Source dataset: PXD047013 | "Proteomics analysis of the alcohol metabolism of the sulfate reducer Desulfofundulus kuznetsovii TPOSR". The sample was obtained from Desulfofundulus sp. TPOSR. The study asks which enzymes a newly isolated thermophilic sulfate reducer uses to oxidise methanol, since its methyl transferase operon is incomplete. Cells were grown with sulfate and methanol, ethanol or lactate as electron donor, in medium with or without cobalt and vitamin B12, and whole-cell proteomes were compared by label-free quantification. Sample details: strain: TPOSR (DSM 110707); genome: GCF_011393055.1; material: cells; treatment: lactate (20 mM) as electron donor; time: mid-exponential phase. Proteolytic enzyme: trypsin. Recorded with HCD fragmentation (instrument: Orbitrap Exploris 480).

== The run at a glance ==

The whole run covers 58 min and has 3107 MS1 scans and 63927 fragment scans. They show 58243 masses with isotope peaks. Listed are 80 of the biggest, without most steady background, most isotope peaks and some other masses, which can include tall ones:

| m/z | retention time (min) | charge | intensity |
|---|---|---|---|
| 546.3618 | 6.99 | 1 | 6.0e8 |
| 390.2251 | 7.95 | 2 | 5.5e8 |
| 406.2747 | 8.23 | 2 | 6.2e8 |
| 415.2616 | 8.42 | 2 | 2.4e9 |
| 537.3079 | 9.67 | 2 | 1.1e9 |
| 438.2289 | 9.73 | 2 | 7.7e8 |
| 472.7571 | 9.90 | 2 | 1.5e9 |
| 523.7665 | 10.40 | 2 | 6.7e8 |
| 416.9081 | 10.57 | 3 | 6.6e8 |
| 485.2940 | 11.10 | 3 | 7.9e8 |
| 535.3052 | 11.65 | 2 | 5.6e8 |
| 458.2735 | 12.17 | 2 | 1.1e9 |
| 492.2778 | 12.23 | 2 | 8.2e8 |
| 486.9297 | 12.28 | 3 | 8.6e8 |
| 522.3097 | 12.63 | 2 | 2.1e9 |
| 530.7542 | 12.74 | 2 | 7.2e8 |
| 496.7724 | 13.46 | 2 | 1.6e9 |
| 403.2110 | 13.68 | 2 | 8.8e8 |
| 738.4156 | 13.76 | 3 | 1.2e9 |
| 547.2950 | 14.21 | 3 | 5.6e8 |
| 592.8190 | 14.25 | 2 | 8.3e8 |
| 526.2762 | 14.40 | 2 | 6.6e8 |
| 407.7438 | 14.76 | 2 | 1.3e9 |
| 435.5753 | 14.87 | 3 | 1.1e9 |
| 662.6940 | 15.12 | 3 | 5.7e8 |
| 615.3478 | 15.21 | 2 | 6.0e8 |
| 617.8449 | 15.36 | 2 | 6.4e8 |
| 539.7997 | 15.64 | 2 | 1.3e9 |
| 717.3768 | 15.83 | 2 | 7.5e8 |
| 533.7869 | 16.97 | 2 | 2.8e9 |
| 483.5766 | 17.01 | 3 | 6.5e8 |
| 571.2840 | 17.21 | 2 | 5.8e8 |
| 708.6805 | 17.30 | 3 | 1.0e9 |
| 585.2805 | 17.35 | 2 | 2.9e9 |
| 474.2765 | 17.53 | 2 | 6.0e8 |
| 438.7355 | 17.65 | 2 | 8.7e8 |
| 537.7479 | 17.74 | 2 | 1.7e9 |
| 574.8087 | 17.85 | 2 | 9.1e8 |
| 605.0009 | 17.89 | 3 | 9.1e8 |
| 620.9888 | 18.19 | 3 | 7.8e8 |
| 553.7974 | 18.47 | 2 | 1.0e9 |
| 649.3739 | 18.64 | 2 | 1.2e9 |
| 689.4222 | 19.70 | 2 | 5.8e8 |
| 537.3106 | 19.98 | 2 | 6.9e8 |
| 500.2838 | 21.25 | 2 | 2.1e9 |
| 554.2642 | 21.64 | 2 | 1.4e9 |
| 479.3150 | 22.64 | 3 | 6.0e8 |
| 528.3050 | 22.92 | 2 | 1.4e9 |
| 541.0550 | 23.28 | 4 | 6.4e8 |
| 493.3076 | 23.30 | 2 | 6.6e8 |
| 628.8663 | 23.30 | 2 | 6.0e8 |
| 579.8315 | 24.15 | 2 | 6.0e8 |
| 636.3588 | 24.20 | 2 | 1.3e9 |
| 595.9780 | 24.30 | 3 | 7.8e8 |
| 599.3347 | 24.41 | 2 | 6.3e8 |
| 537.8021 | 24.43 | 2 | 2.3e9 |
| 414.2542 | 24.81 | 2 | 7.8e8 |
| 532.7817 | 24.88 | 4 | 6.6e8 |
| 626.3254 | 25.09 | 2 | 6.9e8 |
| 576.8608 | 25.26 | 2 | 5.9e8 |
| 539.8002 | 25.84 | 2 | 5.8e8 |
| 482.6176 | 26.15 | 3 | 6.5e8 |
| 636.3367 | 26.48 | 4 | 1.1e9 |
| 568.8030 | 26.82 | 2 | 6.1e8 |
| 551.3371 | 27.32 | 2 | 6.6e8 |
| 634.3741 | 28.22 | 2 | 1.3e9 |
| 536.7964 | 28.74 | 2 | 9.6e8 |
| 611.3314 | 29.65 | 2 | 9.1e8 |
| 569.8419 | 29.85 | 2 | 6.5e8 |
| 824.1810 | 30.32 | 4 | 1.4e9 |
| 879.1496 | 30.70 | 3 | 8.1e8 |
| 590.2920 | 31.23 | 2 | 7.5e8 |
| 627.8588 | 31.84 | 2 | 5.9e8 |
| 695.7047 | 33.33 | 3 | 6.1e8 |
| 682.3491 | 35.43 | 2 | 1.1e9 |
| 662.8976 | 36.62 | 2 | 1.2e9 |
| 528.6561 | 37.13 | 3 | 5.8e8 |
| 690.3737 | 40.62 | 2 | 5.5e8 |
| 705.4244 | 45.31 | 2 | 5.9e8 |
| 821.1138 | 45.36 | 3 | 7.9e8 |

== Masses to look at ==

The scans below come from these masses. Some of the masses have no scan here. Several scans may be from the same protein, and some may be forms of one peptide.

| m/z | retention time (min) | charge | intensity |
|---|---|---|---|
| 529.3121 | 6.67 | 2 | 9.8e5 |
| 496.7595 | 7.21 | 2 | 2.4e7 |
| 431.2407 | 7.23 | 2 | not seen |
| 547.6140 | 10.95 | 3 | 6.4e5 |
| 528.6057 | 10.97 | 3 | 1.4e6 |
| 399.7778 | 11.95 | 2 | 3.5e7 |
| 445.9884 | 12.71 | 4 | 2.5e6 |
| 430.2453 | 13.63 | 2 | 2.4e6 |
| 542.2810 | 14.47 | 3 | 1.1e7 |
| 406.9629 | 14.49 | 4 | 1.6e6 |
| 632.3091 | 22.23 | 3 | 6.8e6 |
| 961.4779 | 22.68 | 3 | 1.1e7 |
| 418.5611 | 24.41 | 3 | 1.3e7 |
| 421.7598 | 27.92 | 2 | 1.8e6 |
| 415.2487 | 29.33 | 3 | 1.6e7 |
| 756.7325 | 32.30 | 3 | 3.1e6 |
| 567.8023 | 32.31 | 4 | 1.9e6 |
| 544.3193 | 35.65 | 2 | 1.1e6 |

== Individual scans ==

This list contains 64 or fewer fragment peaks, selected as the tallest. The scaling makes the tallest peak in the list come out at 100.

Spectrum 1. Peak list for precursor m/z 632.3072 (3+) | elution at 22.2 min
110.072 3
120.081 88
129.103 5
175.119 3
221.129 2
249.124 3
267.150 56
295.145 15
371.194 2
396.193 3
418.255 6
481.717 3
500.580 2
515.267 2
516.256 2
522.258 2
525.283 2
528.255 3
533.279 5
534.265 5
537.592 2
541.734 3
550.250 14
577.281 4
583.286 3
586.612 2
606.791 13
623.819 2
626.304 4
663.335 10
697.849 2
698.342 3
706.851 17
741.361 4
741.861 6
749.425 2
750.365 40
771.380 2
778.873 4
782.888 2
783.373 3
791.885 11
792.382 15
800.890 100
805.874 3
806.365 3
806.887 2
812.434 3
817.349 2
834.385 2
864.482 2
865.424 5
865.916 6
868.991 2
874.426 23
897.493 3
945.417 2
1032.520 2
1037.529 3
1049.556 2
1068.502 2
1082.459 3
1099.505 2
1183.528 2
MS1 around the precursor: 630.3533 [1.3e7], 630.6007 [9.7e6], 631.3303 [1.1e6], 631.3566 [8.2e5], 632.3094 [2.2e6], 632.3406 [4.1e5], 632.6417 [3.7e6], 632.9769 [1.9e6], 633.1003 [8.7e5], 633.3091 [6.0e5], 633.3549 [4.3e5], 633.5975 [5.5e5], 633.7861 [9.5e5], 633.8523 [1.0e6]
Call: FFTSSLIHQGEDDRSR
Confidence in the match: very strong, 99%
Other candidates: nothing close
Protein: Diadenylate cyclase (dacA, A0A1M6E4L7, Desulfofundulus thermosubterraneus)
Ion assignments:
110.072 3 imm. H
120.081 88 imm. F
129.103 5 ?
175.119 3 y1
221.129 2 int(FT-28)
249.124 3 int(FT)
267.150 56 a2
295.145 15 b2
371.194 2 ?
396.193 3 b3
418.255 6 y3
481.717 3 y8^2+
500.580 2 y13^3+
515.267 2 y4-18
516.256 2 y4-17
522.258 2 ?
525.283 2 ?
528.255 3 ?
533.279 5 y4
534.265 5 y14^3+
537.592 2 ?
541.734 3 y9-17^2+
550.250 14 y9^2+
577.281 4 ?
583.286 3 y15^3+
586.612 2 ?
606.791 13 y10^2+
623.819 2 ?
626.304 4 precursor-18^3+
663.335 10 y11^2+
697.849 2 y12-18^2+
698.342 3 y12-17^2+
706.851 17 y12^2+
741.361 4 y13-18^2+
741.861 6 y13-17^2+
749.425 2 ?
750.365 40 y13^2+
771.380 2 ?
778.873 4 ?
782.888 2 ?
783.373 3 ?
791.885 11 y14-18^2+
792.382 15 y14-17^2+
800.890 100 y14^2+
805.874 3 ?
806.365 3 ?
806.887 2 ?
812.434 3 ?
817.349 2 y7-17
834.385 2 ?
864.482 2 ?
865.424 5 y15-18^2+
865.916 6 y15-17^2+
868.991 2 ?
874.426 23 y15^2+
897.493 3 ?
945.417 2 ?
1032.520 2 ?
1037.529 3 ?
1049.556 2 ?
1068.502 2 ?
1082.459 3 y9-17
1099.505 2 ?
1183.528 2 ?

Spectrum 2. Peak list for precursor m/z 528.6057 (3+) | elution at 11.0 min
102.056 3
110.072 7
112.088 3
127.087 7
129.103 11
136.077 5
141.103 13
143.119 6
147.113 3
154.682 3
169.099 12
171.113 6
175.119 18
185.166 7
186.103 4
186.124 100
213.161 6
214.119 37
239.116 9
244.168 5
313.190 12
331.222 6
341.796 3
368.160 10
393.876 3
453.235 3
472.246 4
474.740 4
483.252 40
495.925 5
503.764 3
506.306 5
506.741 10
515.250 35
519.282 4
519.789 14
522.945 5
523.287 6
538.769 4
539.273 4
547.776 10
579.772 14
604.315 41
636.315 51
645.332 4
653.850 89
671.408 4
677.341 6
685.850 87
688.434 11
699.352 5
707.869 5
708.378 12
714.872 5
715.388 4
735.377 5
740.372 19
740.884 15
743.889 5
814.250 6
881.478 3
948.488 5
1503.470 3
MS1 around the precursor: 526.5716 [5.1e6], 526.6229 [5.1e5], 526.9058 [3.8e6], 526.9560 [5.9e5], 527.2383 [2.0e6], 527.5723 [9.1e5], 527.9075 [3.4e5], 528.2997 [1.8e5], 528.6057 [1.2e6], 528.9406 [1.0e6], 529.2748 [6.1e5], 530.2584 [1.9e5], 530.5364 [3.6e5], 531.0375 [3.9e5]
Call: NVVLEPM(+15.99)TSHERR
Confidence in the match: very strong, 99%
Other candidates: nothing close
Protein: RNA-binding protein KhpB (khpB, A0A1M6D2K9, Desulfofundulus thermosubterraneus)
Ion assignments:
102.056 3 imm. E
110.072 7 imm. H
112.088 3 imm. R-17
127.087 7 ?
129.103 11 ?
136.077 5 ?
141.103 13 ?
143.119 6 ?
147.113 3 ?
154.682 3 ?
169.099 12 ?
171.113 6 ?
175.119 18 y1
185.166 7 int(VL-28)
186.103 4 ?
186.124 100 a2
213.161 6 int(VL)
214.119 37 b2
239.116 9 ?
244.168 5 ?
313.190 12 b3
331.222 6 y2
341.796 3 ?
368.160 10 ?
393.876 3 ?
453.235 3 ?
472.246 4 ?
474.740 4 ?
483.252 40 y8-64^2+
495.925 5 ?
503.764 3 ?
506.306 5 ?
506.741 10 y8-17^2+
515.250 35 y8^2+
519.282 4 ?
519.789 14 ?
522.945 5 ?
523.287 6 ?
538.769 4 ?
539.273 4 ?
547.776 10 y9-64^2+
579.772 14 y9^2+
604.315 41 y10-64^2+
636.315 51 y10^2+
645.332 4 ?
653.850 89 y11-64^2+
671.408 4 ?
677.341 6 y11-17^2+
685.850 87 y11^2+
688.434 11 ?
699.352 5 ?
707.869 5 ?
708.378 12 ?
714.872 5 ?
715.388 4 ?
735.377 5 y12^2+
740.372 19 ?
740.884 15 ?
743.889 5 ?
814.250 6 ?
881.478 3 ?
948.488 5 ?
1503.470 3 ?

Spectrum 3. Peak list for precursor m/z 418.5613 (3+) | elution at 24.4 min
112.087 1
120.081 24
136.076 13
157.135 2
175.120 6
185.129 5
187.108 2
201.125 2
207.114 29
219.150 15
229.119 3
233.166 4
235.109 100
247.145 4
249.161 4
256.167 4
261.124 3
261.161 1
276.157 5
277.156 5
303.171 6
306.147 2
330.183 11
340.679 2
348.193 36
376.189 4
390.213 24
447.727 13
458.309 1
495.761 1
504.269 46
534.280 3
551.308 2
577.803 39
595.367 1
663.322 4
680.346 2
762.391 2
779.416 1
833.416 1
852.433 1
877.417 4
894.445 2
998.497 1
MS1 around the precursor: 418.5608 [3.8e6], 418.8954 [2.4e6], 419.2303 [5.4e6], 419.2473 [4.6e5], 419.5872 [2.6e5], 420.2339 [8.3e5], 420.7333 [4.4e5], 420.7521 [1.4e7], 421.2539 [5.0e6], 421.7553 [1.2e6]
Call: VFLDVEGYRR
Confidence in the match: very strong, 99%
Other candidates: nothing close
Protein: RNA-binding protein KhpB (khpB, A0A1M6D2K9, Desulfofundulus thermosubterraneus)
Ion assignments:
112.087 1 imm. R-17
120.081 24 imm. F
136.076 13 imm. Y
157.135 2 ?
175.120 6 y1
185.129 5 ?
187.108 2 ?
201.125 2 int(LD-28)
207.114 29 ?
219.150 15 a2
229.119 3 int(LD)
233.166 4 int(FL-28)
235.109 100 ?
247.145 4 b2
249.161 4 ?
256.167 4 ?
261.124 3 ?
261.161 1 int(FL)
276.157 5 y4^2+
277.156 5 ?
303.171 6 ?
306.147 2 ?
330.183 11 ?
340.679 2 y5^2+
348.193 36 ?
376.189 4 int(FLD)
390.213 24 y6^2+
447.727 13 y7^2+
458.309 1 ?
495.761 1 y8-17^2+
504.269 46 y8^2+
534.280 3 y4-17
551.308 2 y4
577.803 39 y9^2+
595.367 1 ?
663.322 4 y5-17
680.346 2 y5
762.391 2 y6-17
779.416 1 y6
833.416 1 ?
852.433 1 ?
877.417 4 y7-17
894.445 2 y7
998.497 1 ?

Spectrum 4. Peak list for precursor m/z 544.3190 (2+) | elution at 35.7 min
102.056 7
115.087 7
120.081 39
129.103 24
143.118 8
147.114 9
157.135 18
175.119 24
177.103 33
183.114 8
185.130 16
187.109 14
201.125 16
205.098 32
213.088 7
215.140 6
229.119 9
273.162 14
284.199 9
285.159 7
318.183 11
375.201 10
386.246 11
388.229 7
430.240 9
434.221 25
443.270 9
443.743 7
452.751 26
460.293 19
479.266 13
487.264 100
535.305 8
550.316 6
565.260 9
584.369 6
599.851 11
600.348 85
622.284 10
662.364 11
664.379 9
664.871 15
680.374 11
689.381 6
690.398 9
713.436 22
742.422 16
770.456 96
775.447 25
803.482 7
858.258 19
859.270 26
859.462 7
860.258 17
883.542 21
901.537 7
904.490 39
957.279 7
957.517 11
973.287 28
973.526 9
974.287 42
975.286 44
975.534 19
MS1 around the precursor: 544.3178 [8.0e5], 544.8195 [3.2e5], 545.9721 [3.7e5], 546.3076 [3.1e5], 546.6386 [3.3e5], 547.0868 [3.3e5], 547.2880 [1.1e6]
Call: GFLGLLGSRPA
Confidence in the match: very strong, 99%
Other candidates: nothing close
Protein: RNA-binding protein KhpB (khpB, A0A1M6D2K9, Desulfofundulus thermosubterraneus)
Ion assignments:
102.056 7 ?
115.087 7 ?
120.081 39 imm. F
129.103 24 ?
143.118 8 ?
147.114 9 ?
157.135 18 ?
175.119 24 ?
177.103 33 a2
183.114 8 ?
185.130 16 ?
187.109 14 y2
201.125 16 ?
205.098 32 b2
213.088 7 ?
215.140 6 ?
229.119 9 ?
273.162 14 ?
284.199 9 int(LGL)
285.159 7 ?
318.183 11 b3
375.201 10 b4
386.246 11 ?
388.229 7 ?
430.240 9 y4
434.221 25 ?
443.270 9 ?
443.743 7 ?
452.751 26 ?
460.293 19 ?
479.266 13 ?
487.264 100 y5
535.305 8 precursor-18^2+
550.316 6 ?
565.260 9 ?
584.369 6 ?
599.851 11 ?
600.348 85 y6
622.284 10 ?
662.364 11 ?
664.379 9 ?
664.871 15 ?
680.374 11 ?
689.381 6 ?
690.398 9 ?
713.436 22 y7
742.422 16 ?
770.456 96 y8
775.447 25 ?
803.482 7 ?
858.258 19 ?
859.270 26 ?
859.462 7 ?
860.258 17 ?
883.542 21 y9
901.537 7 b9
904.490 39 ?
957.279 7 ?
957.517 11 ?
973.287 28 ?
973.526 9 ?
974.287 42 ?
975.286 44 ?
975.534 19 ?

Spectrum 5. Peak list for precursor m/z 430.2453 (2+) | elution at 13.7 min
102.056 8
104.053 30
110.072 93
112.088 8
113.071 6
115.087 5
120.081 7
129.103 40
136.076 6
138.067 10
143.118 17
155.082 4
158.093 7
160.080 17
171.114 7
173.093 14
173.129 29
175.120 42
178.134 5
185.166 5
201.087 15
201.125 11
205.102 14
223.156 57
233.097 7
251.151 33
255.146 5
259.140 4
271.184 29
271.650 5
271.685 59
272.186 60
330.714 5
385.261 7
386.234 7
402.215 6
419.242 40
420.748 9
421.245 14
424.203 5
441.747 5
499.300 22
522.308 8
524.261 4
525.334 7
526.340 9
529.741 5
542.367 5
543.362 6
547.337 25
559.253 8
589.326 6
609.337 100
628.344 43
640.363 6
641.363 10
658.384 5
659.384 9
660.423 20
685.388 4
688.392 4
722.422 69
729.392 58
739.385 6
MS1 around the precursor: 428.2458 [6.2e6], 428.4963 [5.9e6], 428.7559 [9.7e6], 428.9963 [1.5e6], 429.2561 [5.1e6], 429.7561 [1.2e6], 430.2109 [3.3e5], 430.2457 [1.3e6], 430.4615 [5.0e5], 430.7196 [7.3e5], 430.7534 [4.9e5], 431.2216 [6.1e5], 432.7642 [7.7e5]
Call: HLSYLAR
Confidence in the match: strong, 90%
Other candidates: nothing close
Protein: Precorrin-6Y C5,15-methyltransferase (Decarboxylating) (SAMN02745219_00955, A0A1M6DL28, Desulfofundulus thermosubterraneus)
Ion assignments:
102.056 8 ?
104.053 30 ?
110.072 93 imm. H
112.088 8 imm. R-17
113.071 6 ?
115.087 5 ?
120.081 7 ?
129.103 40 ?
136.076 6 imm. Y
138.067 10 ?
143.118 17 ?
155.082 4 ?
158.093 7 y1-17
160.080 17 ?
171.114 7 ?
173.093 14 ?
173.129 29 ?
175.120 42 y1
178.134 5 ?
185.166 5 ?
201.087 15 ?
201.125 11 ?
205.102 14 ?
223.156 57 a2
233.097 7 ?
251.151 33 b2
255.146 5 ?
259.140 4 ?
271.184 29 ?
271.650 5 ?
271.685 59 ?
272.186 60 ?
330.714 5 ?
385.261 7 ?
386.234 7 ?
402.215 6 ?
419.242 40 ?
420.748 9 ?
421.245 14 ?
424.203 5 ?
441.747 5 ?
499.300 22 ?
522.308 8 y4
524.261 4 ?
525.334 7 ?
526.340 9 ?
529.741 5 ?
542.367 5 ?
543.362 6 ?
547.337 25 ?
559.253 8 ?
589.326 6 ?
609.337 100 y5
628.344 43 ?
640.363 6 ?
641.363 10 ?
658.384 5 ?
659.384 9 ?
660.423 20 ?
685.388 4 ?
688.392 4 ?
722.422 69 y6
729.392 58 ?
739.385 6 ?

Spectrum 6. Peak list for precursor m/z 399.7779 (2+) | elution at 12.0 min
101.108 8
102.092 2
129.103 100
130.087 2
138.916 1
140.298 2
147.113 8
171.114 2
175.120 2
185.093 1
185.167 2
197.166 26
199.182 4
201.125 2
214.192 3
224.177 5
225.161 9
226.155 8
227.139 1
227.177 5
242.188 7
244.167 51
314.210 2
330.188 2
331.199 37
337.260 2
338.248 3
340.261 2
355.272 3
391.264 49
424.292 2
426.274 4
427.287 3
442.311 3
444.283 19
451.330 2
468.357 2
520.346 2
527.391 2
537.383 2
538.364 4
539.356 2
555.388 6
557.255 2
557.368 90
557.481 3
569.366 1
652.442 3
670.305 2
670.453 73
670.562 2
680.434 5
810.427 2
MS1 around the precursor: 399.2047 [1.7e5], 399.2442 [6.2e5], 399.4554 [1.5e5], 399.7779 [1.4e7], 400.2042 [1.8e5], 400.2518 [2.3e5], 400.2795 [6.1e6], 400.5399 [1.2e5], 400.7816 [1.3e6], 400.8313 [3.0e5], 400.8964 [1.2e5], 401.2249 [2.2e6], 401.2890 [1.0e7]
Call: KIIISPK
Confidence in the match: very strong, 99%
Other candidates: nothing close
Protein: RNA-binding protein KhpB (khpB, A0A1M6D2K9, Desulfofundulus thermosubterraneus)
Ion assignments:
101.108 8 a1
102.092 2 ?
129.103 100 y1-18
130.087 2 y1-17
138.916 1 ?
140.298 2 ?
147.113 8 y1
171.114 2 ?
175.120 2 ?
185.093 1 int(SP)
185.167 2 ?
197.166 26 ?
199.182 4 int(II-28)
201.125 2 int(IS)
214.192 3 a2
224.177 5 b2-18
225.161 9 b2-17
226.155 8 y2-18
227.139 1 y2-17
227.177 5 int(II)
242.188 7 b2
244.167 51 y2
314.210 2 int(IIS)
330.188 2 ?
331.199 37 y3
337.260 2 b3-18
338.248 3 b3-17
340.261 2 int(III)
355.272 3 b3
391.264 49 precursor-17^2+
424.292 2 ?
426.274 4 y4-18
427.287 3 ?
442.311 3 ?
444.283 19 y4
451.330 2 b4-17
468.357 2 b4
520.346 2 ?
527.391 2 a5
537.383 2 b5-18
538.364 4 b5-17
539.356 2 y5-18
555.388 6 b5
557.255 2 ?
557.368 90 y5
557.481 3 ?
569.366 1 ?
652.442 3 b6
670.305 2 ?
670.453 73 y6
670.562 2 ?
680.434 5 ?
810.427 2 ?

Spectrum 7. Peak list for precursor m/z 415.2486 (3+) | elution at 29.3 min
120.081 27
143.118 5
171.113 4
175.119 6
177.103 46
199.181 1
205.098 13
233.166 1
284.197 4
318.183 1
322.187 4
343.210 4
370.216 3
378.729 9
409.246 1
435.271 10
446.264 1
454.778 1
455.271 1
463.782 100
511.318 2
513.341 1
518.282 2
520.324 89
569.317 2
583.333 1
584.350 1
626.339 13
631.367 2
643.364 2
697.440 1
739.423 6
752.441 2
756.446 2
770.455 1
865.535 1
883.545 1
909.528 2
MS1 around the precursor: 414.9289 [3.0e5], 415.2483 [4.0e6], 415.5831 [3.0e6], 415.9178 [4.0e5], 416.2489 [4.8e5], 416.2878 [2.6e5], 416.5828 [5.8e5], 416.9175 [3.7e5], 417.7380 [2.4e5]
Against scan 4, the neutral mass is about 156.10 Da heavier. Recurring here: that scan's b2 and b3. Moved by the same mass: that scan's y2 to 343.210 (y3 here), y5 to 643.364 (y6 here), y6 to 756.446 (y7 here).
Call: GFLGLLGSRPAR
Confidence in the match: very strong, 99%
Other candidates: nothing close
Protein: RNA-binding protein KhpB (khpB, A0A1M6D2K9, Desulfofundulus thermosubterraneus)
Ion assignments:
120.081 27 imm. F
143.118 5 int(LG-28)
171.113 4 int(LG)
175.119 6 y1
177.103 46 a2
199.181 1 ?
205.098 13 b2
233.166 1 ?
284.197 4 int(LGL)
318.183 1 b3
322.187 4 y6^2+
343.210 4 y3
370.216 3 y7-17^2+
378.729 9 y7^2+
409.246 1 precursor-18^3+
435.271 10 y8^2+
446.264 1 ?
454.778 1 y9-18^2+
455.271 1 y9-17^2+
463.782 100 y9^2+
511.318 2 y10-18^2+
513.341 1 ?
518.282 2 ?
520.324 89 y10^2+
569.317 2 y5-17
583.333 1 ?
584.350 1 ?
626.339 13 y6-17
631.367 2 ?
643.364 2 y6
697.440 1 ?
739.423 6 y7-17
752.441 2 ?
756.446 2 y7
770.455 1 ?
865.535 1 ?
883.545 1 ?
909.528 2 y9-17

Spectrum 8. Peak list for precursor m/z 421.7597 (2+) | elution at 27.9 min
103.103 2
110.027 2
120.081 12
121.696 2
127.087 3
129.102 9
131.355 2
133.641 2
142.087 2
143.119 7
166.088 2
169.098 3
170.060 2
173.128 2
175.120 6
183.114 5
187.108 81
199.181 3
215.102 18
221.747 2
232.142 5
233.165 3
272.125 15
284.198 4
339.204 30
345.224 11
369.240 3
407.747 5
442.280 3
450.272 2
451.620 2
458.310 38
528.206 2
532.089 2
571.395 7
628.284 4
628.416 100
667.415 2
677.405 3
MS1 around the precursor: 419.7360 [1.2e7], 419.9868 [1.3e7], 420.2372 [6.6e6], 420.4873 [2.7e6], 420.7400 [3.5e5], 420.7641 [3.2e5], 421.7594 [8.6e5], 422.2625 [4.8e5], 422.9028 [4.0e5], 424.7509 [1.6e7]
Call: DVGILIGR
Confidence in the match: very strong, 99%
Other candidates: nothing close
Protein: RNA-binding protein KhpB (khpB, A0A1M6D2K9, Desulfofundulus thermosubterraneus)
Ion assignments:
103.103 2 ?
110.027 2 ?
120.081 12 ?
121.696 2 ?
127.087 3 ?
129.102 9 ?
131.355 2 ?
133.641 2 ?
142.087 2 ?
143.119 7 ?
166.088 2 ?
169.098 3 ?
170.060 2 ?
173.128 2 ?
175.120 6 y1
183.114 5 ?
187.108 81 a2
199.181 3 ?
215.102 18 b2
221.747 2 ?
232.142 5 y2
233.165 3 ?
272.125 15 b3
284.198 4 int(GIL)
339.204 30 ?
345.224 11 y3
369.240 3 ?
407.747 5 ?
442.280 3 ?
450.272 2 ?
451.620 2 ?
458.310 38 y4
528.206 2 ?
532.089 2 ?
571.395 7 y5
628.284 4 ?
628.416 100 y6
667.415 2 ?
677.405 3 ?

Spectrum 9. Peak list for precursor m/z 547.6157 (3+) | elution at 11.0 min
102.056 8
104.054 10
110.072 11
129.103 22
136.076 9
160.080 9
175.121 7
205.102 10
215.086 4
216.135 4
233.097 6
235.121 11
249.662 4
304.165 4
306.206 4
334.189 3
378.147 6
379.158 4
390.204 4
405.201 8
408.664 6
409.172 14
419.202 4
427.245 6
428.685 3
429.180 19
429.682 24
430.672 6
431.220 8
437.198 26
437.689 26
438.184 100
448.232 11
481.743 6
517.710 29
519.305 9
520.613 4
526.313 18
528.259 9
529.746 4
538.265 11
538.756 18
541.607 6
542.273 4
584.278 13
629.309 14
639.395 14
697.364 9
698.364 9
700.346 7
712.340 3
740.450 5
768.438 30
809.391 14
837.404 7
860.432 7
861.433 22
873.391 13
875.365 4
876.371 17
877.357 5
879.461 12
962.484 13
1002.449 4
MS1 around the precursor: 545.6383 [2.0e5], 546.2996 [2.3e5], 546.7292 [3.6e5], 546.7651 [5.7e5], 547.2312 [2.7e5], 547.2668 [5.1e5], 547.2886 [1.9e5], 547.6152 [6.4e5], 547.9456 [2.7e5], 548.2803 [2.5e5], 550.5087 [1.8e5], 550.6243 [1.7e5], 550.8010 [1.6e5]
Call: GRNVVLEPM(+15.99)TSHER
Confidence in the match: very strong, 99%
Other candidates: nothing close
Protein: RNA-binding protein KhpB (khpB, A0A1M6D2K9, Desulfofundulus thermosubterraneus)
Ion assignments:
102.056 8 imm. E
104.054 10 imm. M
110.072 11 imm. H
129.103 22 ?
136.076 9 ?
160.080 9 ?
175.121 7 y1
205.102 10 ?
215.086 4 ?
216.135 4 ?
233.097 6 ?
235.121 11 ?
249.662 4 ?
304.165 4 y2
306.206 4 ?
334.189 3 ?
378.147 6 ?
379.158 4 ?
390.204 4 ?
405.201 8 y7-64^2+
408.664 6 ?
409.172 14 ?
419.202 4 ?
427.245 6 b4
428.685 3 y7-17^2+
429.180 19 ?
429.682 24 ?
430.672 6 ?
431.220 8 ?
437.198 26 y7^2+
437.689 26 ?
438.184 100 ?
448.232 11 ?
481.743 6 ?
517.710 29 ?
519.305 9 ?
520.613 4 ?
526.313 18 b5
528.259 9 y4
529.746 4 ?
538.265 11 ?
538.756 18 ?
541.607 6 precursor-18^3+
542.273 4 ?
584.278 13 ?
629.309 14 y5
639.395 14 b6
697.364 9 ?
698.364 9 ?
700.346 7 ?
712.340 3 y6-64
740.450 5 a7
768.438 30 b7
809.391 14 ?
837.404 7 ?
860.432 7 ?
861.433 22 ?
873.391 13 y7
875.365 4 ?
876.371 17 ?
877.357 5 ?
879.461 12 ?
962.484 13 ?
1002.449 4 y8

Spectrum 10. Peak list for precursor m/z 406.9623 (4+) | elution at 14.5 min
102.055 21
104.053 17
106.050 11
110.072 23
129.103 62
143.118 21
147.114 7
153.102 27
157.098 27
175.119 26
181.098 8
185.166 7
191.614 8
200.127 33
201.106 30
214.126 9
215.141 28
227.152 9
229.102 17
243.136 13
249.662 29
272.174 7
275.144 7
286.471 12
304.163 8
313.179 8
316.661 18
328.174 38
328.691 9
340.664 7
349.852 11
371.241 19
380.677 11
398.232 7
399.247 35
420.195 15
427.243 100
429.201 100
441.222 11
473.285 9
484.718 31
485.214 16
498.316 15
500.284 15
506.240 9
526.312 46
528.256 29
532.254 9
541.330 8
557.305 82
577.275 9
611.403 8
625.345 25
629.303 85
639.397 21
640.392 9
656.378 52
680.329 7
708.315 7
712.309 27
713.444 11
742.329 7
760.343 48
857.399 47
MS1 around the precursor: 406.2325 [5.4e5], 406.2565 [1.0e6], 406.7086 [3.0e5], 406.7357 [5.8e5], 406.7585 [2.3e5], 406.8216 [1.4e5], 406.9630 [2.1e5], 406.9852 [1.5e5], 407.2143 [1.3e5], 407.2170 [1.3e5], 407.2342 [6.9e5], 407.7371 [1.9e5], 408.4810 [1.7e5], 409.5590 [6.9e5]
Compared with scan 9, the neutral mass is about 16.01 Da lighter. Recurring here: that scan's b4, b5, b6, y1, y2, y4 and y5. Moved by the same mass, divided by the ion's charge: that scan's y7 to 857.399, y7^2+ to 429.201.
Call: GRNVVLEPMTSHER
Confidence in the match: very strong, 99%
Other candidates: nothing close
Protein: RNA-binding protein KhpB (khpB, A0A1M6D2K9, Desulfofundulus thermosubterraneus)
Ion assignments:
102.055 21 imm. E
104.053 17 imm. M
106.050 11 ?
110.072 23 imm. H
129.103 62 ?
143.118 21 ?
147.114 7 ?
153.102 27 ?
157.098 27 ?
175.119 26 y1
181.098 8 ?
185.166 7 ?
191.614 8 ?
200.127 33 ?
201.106 30 int(PM-28)
214.126 9 ?
215.141 28 int(LE-28)
227.152 9 ?
229.102 17 int(PM)
243.136 13 int(LE)
249.662 29 ?
272.174 7 ?
275.144 7 ?
286.471 12 y7^3+
304.163 8 y2
313.179 8 ?
316.661 18 ?
328.174 38 b3
328.691 9 ?
340.664 7 ?
349.852 11 ?
371.241 19 ?
380.677 11 y6^2+
398.232 7 ?
399.247 35 a4
420.195 15 y7-18^2+
427.243 100 b4
429.201 100 y7^2+
441.222 11 y3
473.285 9 ?
484.718 31 y8-18^2+
485.214 16 y8-17^2+
498.316 15 a5
500.284 15 ?
506.240 9 ?
526.312 46 b5
528.256 29 y4
532.254 9 ?
541.330 8 ?
557.305 82 ?
577.275 9 ?
611.403 8 a6
625.345 25 ?
629.303 85 y5
639.397 21 b6
640.392 9 ?
656.378 52 ?
680.329 7 ?
708.315 7 ?
712.309 27 ?
713.444 11 ?
742.329 7 y6-18
760.343 48 y6
857.399 47 y7

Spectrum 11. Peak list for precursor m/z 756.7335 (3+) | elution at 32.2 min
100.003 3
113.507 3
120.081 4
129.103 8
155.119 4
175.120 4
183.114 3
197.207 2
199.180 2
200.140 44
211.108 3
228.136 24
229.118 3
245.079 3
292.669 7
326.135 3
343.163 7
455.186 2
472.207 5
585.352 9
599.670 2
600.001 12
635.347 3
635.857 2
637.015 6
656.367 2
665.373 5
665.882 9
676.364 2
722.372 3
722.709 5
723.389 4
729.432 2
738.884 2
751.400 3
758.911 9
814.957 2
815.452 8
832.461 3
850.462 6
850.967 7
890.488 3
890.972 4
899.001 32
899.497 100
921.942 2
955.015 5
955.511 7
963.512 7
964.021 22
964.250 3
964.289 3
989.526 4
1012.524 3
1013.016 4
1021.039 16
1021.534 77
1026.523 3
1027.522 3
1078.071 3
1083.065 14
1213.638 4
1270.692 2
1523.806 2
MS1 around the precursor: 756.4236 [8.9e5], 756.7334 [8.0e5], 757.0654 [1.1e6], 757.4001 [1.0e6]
Call: NLDEPALADRLAGAFEPQKGR
Confidence in the match: strong, 90%
Other candidates: nothing close
Protein: Diadenylate cyclase (dacA, A0A1M6E4L7, Desulfofundulus thermosubterraneus)
Ion assignments:
100.003 3 ?
113.507 3 ?
120.081 4 imm. F
129.103 8 ?
155.119 4 ?
175.120 4 y1
183.114 3 ?
197.207 2 ?
199.180 2 ?
200.140 44 a2
211.108 3 b2-17
228.136 24 b2
229.118 3 ?
245.079 3 ?
292.669 7 ?
326.135 3 b3-17
343.163 7 b3
455.186 2 b4-17
472.207 5 b4
585.352 9 y5
599.670 2 ?
600.001 12 ?
635.347 3 ?
635.857 2 ?
637.015 6 ?
656.367 2 y12-18^2+
665.373 5 y12^2+
665.882 9 ?
676.364 2 ?
722.372 3 ?
722.709 5 ?
723.389 4 ?
729.432 2 ?
738.884 2 ?
751.400 3 ?
758.911 9 ?
814.957 2 y15^2+
815.452 8 ?
832.461 3 ?
850.462 6 y16^2+
850.967 7 y16^2+ isotope
890.488 3 y17-17^2+
890.972 4 ?
899.001 32 y17^2+
899.497 100 ?
921.942 2 ?
955.015 5 y18-17^2+
955.511 7 y18-17^2+ isotope
963.512 7 y18^2+
964.021 22 ?
964.250 3 ?
964.289 3 ?
989.526 4 y9
1012.524 3 y19-17^2+
1013.016 4 ?
1021.039 16 y19^2+
1021.534 77 ?
1026.523 3 ?
1027.522 3 ?
1078.071 3 ?
1083.065 14 ?
1213.638 4 ?
1270.692 2 ?
1523.806 2 ?

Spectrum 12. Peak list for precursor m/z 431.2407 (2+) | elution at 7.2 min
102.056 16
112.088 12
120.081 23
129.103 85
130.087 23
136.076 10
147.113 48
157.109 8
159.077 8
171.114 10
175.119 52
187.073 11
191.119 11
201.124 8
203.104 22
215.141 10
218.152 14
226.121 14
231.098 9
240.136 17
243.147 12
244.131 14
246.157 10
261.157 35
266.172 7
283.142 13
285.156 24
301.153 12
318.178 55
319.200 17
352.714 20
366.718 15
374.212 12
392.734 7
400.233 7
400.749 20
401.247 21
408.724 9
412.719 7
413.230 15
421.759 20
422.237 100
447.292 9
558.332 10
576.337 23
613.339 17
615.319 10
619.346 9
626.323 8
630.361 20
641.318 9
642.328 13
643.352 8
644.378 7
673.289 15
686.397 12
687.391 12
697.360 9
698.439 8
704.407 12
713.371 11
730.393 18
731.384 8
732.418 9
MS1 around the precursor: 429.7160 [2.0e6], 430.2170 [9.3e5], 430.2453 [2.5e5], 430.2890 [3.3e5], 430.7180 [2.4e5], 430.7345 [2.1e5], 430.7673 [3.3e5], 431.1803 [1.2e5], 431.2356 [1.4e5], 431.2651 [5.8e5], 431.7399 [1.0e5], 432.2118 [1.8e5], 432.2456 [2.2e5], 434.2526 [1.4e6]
Call: EGVEKTAK
Confidence in the match: very strong, 99%
Other candidates: nothing close
Protein: RNA-binding protein KhpB (khpB, A0A1M6D2K9, Desulfofundulus thermosubterraneus)
Ion assignments:
102.056 16 a1
112.088 12 ?
120.081 23 ?
129.103 85 y1-18
130.087 23 y1-17
136.076 10 ?
147.113 48 y1
157.109 8 ?
159.077 8 a2
171.114 10 ?
175.119 52 ?
187.073 11 b2
191.119 11 ?
201.124 8 y2-17
203.104 22 ?
215.141 10 y4-18^2+
218.152 14 y2
226.121 14 ?
231.098 9 ?
240.136 17 ?
243.147 12 ?
244.131 14 ?
246.157 10 ?
261.157 35 ?
266.172 7 ?
283.142 13 ?
285.156 24 ?
301.153 12 ?
318.178 55 ?
319.200 17 y3
352.714 20 ?
366.718 15 y7^2+
374.212 12 ?
392.734 7 ?
400.233 7 ?
400.749 20 ?
401.247 21 ?
408.724 9 ?
412.719 7 ?
413.230 15 ?
421.759 20 ?
422.237 100 precursor-18^2+
447.292 9 y4
558.332 10 y5-18
576.337 23 y5
613.339 17 ?
615.319 10 ?
619.346 9 ?
626.323 8 b6-18
630.361 20 ?
641.318 9 ?
642.328 13 ?
643.352 8 ?
644.378 7 ?
673.289 15 ?
686.397 12 ?
687.391 12 ?
697.360 9 b7-18
698.439 8 ?
704.407 12 ?
713.371 11 ?
730.393 18 ?
731.384 8 ?
732.418 9 y7

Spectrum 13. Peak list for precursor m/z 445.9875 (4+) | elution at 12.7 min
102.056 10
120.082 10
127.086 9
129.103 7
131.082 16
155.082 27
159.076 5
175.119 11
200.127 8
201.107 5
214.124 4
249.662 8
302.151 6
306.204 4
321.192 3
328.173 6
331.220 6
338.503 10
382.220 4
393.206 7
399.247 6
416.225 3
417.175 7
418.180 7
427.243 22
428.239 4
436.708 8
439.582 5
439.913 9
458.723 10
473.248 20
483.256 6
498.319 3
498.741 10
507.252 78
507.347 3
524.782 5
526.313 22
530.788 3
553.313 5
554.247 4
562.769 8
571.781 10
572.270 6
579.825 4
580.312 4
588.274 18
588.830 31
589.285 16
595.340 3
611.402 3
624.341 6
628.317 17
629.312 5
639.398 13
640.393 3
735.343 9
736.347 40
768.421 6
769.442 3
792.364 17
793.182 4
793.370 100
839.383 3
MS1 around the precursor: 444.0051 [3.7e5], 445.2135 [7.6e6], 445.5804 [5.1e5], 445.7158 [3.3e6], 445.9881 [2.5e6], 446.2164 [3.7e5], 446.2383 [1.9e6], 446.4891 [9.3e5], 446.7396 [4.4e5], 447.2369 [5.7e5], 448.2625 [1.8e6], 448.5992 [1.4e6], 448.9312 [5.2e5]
Against scan 10, the neutral mass is about 156.10 Da heavier. Shared peaks include scan 10's b3, b4, b5, b6 and y1. Shifted by that mass, divided by the ion's charge: scan 10's y6^2+ to 458.723 (y7^2+ here), y7^2+ to 507.252 (y8^2+ here), y7^3+ to 338.503 (y8^3+ here).
Call: GRNVVLEPMTSHERR
Confidence in the match: very strong, 99%
Other candidates: nothing close
Protein: RNA-binding protein KhpB (khpB, A0A1M6D2K9, Desulfofundulus thermosubterraneus)
Ion assignments:
102.056 10 imm. E
120.082 10 ?
127.086 9 ?
129.103 7 ?
131.082 16 ?
155.082 27 ?
159.076 5 ?
175.119 11 y1
200.127 8 ?
201.107 5 ?
214.124 4 b4^2+
249.662 8 ?
302.151 6 ?
306.204 4 ?
321.192 3 ?
328.173 6 b3
331.220 6 y2
338.503 10 y8^3+
382.220 4 ?
393.206 7 y6^2+
399.247 6 a4
416.225 3 ?
417.175 7 ?
418.180 7 ?
427.243 22 b4
428.239 4 ?
436.708 8 ?
439.582 5 ?
439.913 9 ?
458.723 10 y7^2+
473.248 20 ?
483.256 6 ?
498.319 3 a5
498.741 10 y8-17^2+
507.252 78 y8^2+
507.347 3 ?
524.782 5 ?
526.313 22 b5
530.788 3 ?
553.313 5 ?
554.247 4 ?
562.769 8 y9-18^2+
571.781 10 y9^2+
572.270 6 ?
579.825 4 ?
580.312 4 ?
588.274 18 ?
588.830 31 ?
589.285 16 ?
595.340 3 ?
611.402 3 a6
624.341 6 ?
628.317 17 y10^2+
629.312 5 ?
639.398 13 b6
640.393 3 ?
735.343 9 ?
736.347 40 ?
768.421 6 ?
769.442 3 ?
792.364 17 ?
793.182 4 ?
793.370 100 ?
839.383 3 ?

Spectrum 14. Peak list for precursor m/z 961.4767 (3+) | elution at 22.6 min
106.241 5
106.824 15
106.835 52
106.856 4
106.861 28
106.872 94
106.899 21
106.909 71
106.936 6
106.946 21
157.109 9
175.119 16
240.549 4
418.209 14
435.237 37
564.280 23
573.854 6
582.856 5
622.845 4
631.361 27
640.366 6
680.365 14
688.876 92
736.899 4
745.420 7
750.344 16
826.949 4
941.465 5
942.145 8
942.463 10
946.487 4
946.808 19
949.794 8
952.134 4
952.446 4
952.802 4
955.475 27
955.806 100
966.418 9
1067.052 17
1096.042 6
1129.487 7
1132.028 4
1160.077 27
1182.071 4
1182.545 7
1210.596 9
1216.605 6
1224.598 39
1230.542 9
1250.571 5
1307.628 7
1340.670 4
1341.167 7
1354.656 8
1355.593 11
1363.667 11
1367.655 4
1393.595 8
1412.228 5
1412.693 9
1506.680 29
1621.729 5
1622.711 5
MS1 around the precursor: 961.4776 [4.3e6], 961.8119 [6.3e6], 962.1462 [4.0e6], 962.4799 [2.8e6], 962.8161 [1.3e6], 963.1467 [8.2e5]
Call: unknown

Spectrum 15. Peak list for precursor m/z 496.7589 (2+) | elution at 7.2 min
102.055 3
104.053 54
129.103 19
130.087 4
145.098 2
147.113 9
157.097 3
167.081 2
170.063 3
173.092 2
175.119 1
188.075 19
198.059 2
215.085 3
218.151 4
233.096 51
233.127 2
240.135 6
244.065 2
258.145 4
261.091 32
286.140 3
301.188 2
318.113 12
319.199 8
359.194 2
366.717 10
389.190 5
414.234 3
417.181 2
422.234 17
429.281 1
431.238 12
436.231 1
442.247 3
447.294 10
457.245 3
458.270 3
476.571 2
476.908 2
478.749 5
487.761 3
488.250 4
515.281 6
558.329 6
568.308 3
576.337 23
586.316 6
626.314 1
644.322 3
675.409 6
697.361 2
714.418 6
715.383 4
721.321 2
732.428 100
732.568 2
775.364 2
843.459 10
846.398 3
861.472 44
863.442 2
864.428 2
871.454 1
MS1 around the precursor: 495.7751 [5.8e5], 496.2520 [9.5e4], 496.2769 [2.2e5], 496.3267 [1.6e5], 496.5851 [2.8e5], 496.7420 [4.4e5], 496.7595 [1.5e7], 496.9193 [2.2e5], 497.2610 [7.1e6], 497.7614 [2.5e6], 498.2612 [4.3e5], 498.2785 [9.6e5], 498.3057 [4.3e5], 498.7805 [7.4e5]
Compared with scan 12, this peptide measures about 131.04 Da heavier. Shared peaks include that scan's y1, y2, y3, y4, y5, y7 and y7^2+. Shifted by that mass: that scan's b2 to 318.113 (b3 here).
Call: MEGVEKTAK
Confidence in the match: very strong, 99%
Other candidates: nothing close
Protein: RNA-binding protein KhpB (khpB, A0A1M6D2K9, Desulfofundulus thermosubterraneus)
Ion assignments:
102.055 3 imm. E
104.053 54 imm. M
129.103 19 y1-18
130.087 4 y1-17
145.098 2 int(TA-28)
147.113 9 y1
157.097 3 int(GV)
167.081 2 ?
170.063 3 ?
173.092 2 int(TA)
175.119 1 ?
188.075 19 ?
198.059 2 ?
215.085 3 ?
218.151 4 y2
233.096 51 a2
233.127 2 ?
240.135 6 int(EK-18)
244.065 2 ?
258.145 4 int(EK)
261.091 32 b2
286.140 3 int(EGV)
301.188 2 y3-18
318.113 12 b3
319.199 8 y3
359.194 2 int(EKT)
366.717 10 y7^2+
389.190 5 a4
414.234 3 int(GVEK)
417.181 2 b4
422.234 17 y8-18^2+
429.281 1 y4-18
431.238 12 y8^2+
436.231 1 ?
442.247 3 ?
447.294 10 y4
457.245 3 ?
458.270 3 ?
476.571 2 ?
476.908 2 ?
478.749 5 ?
487.761 3 ?
488.250 4 precursor-17^2+
515.281 6 ?
558.329 6 y5-18
568.308 3 ?
576.337 23 y5
586.316 6 ?
626.314 1 ?
644.322 3 ?
675.409 6 y6
697.361 2 ?
714.418 6 y7-18
715.383 4 ?
721.321 2 ?
732.428 100 y7
732.568 2 ?
775.364 2 b7
843.459 10 y8-18
846.398 3 ?
861.472 44 y8
863.442 2 ?
864.428 2 ?
871.454 1 ?

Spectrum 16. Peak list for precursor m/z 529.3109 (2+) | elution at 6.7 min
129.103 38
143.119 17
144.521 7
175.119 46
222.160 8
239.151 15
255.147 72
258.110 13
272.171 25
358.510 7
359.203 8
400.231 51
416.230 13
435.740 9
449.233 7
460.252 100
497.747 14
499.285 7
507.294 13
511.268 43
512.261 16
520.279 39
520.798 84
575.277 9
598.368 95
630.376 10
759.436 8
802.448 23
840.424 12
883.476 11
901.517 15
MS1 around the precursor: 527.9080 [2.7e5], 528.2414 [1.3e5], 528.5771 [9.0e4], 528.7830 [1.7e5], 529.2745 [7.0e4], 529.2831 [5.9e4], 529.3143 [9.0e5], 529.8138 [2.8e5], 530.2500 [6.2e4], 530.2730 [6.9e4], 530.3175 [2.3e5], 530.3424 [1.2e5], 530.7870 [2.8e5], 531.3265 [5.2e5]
Call: VRVKDTPSR
Confidence in the match: strong, 90%
Other candidates: nothing close
Protein: RNA-binding protein KhpB (khpB, A0A1M6D2K9, Desulfofundulus thermosubterraneus)
Ion assignments:
129.103 38 ?
143.119 17 ?
144.521 7 ?
175.119 46 y1
222.160 8 ?
239.151 15 b2-17
255.147 72 ?
258.110 13 ?
272.171 25 ?
358.510 7 ?
359.203 8 y3
400.231 51 ?
416.230 13 ?
435.740 9 ?
449.233 7 ?
460.252 100 y4
497.747 14 ?
499.285 7 ?
507.294 13 ?
511.268 43 ?
512.261 16 ?
520.279 39 ?
520.798 84 precursor-17^2+
575.277 9 y5
598.368 95 b5
630.376 10 ?
759.436 8 ?
802.448 23 y7
840.424 12 ?
883.476 11 ?
901.517 15 ?

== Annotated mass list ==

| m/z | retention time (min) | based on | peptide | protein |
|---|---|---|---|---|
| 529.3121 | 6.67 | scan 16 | VRVKDTPSR | khpB |
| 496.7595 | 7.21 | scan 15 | MEGVEKTAK | khpB |
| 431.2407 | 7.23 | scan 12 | EGVEKTAK | khpB |
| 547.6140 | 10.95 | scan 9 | GRNVVLEPM(+15.99)TSHER | khpB |
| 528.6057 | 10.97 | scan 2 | NVVLEPM(+15.99)TSHERR | khpB |
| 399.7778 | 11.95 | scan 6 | KIIISPK | khpB |
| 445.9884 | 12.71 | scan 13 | GRNVVLEPMTSHERR | khpB |
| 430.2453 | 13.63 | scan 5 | HLSYLAR | Precorrin-6Y C5,15-methyltransferase (Decarboxylating) (A0A1M6DL28) |
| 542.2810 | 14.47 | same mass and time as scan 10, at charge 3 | GRNVVLEPMTSHER | khpB |
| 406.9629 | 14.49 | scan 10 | GRNVVLEPMTSHER | khpB |
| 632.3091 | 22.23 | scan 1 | FFTSSLIHQGEDDRSR | dacA |
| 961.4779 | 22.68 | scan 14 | no label | - |
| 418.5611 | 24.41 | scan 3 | VFLDVEGYRR | khpB |
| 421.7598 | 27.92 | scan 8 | DVGILIGR | khpB |
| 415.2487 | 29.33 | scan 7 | GFLGLLGSRPAR | khpB |
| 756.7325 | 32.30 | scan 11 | NLDEPALADRLAGAFEPQKGR | dacA |
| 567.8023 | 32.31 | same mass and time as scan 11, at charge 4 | NLDEPALADRLAGAFEPQKGR | dacA |
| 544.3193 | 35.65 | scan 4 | GFLGLLGSRPA | khpB |

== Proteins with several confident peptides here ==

- Scans 1 and 11: 2 peptides of Diadenylate cyclase (dacA, A0A1M6E4L7, Desulfofundulus thermosubterraneus). These scans cover residues 100-115 and 243-263 of its 273 residues.
- Scans 2, 3, 4, 6, 7, 8, 9, 10, 12, 13, 15 and 16: 11 peptides of RNA-binding protein KhpB (khpB, A0A1M6D2K9, Desulfofundulus thermosubterraneus). These scans cover residues 1-9, 40-51, 54-62, 98-105, 131-140, 161-175 and 199-205 of its 206 residues.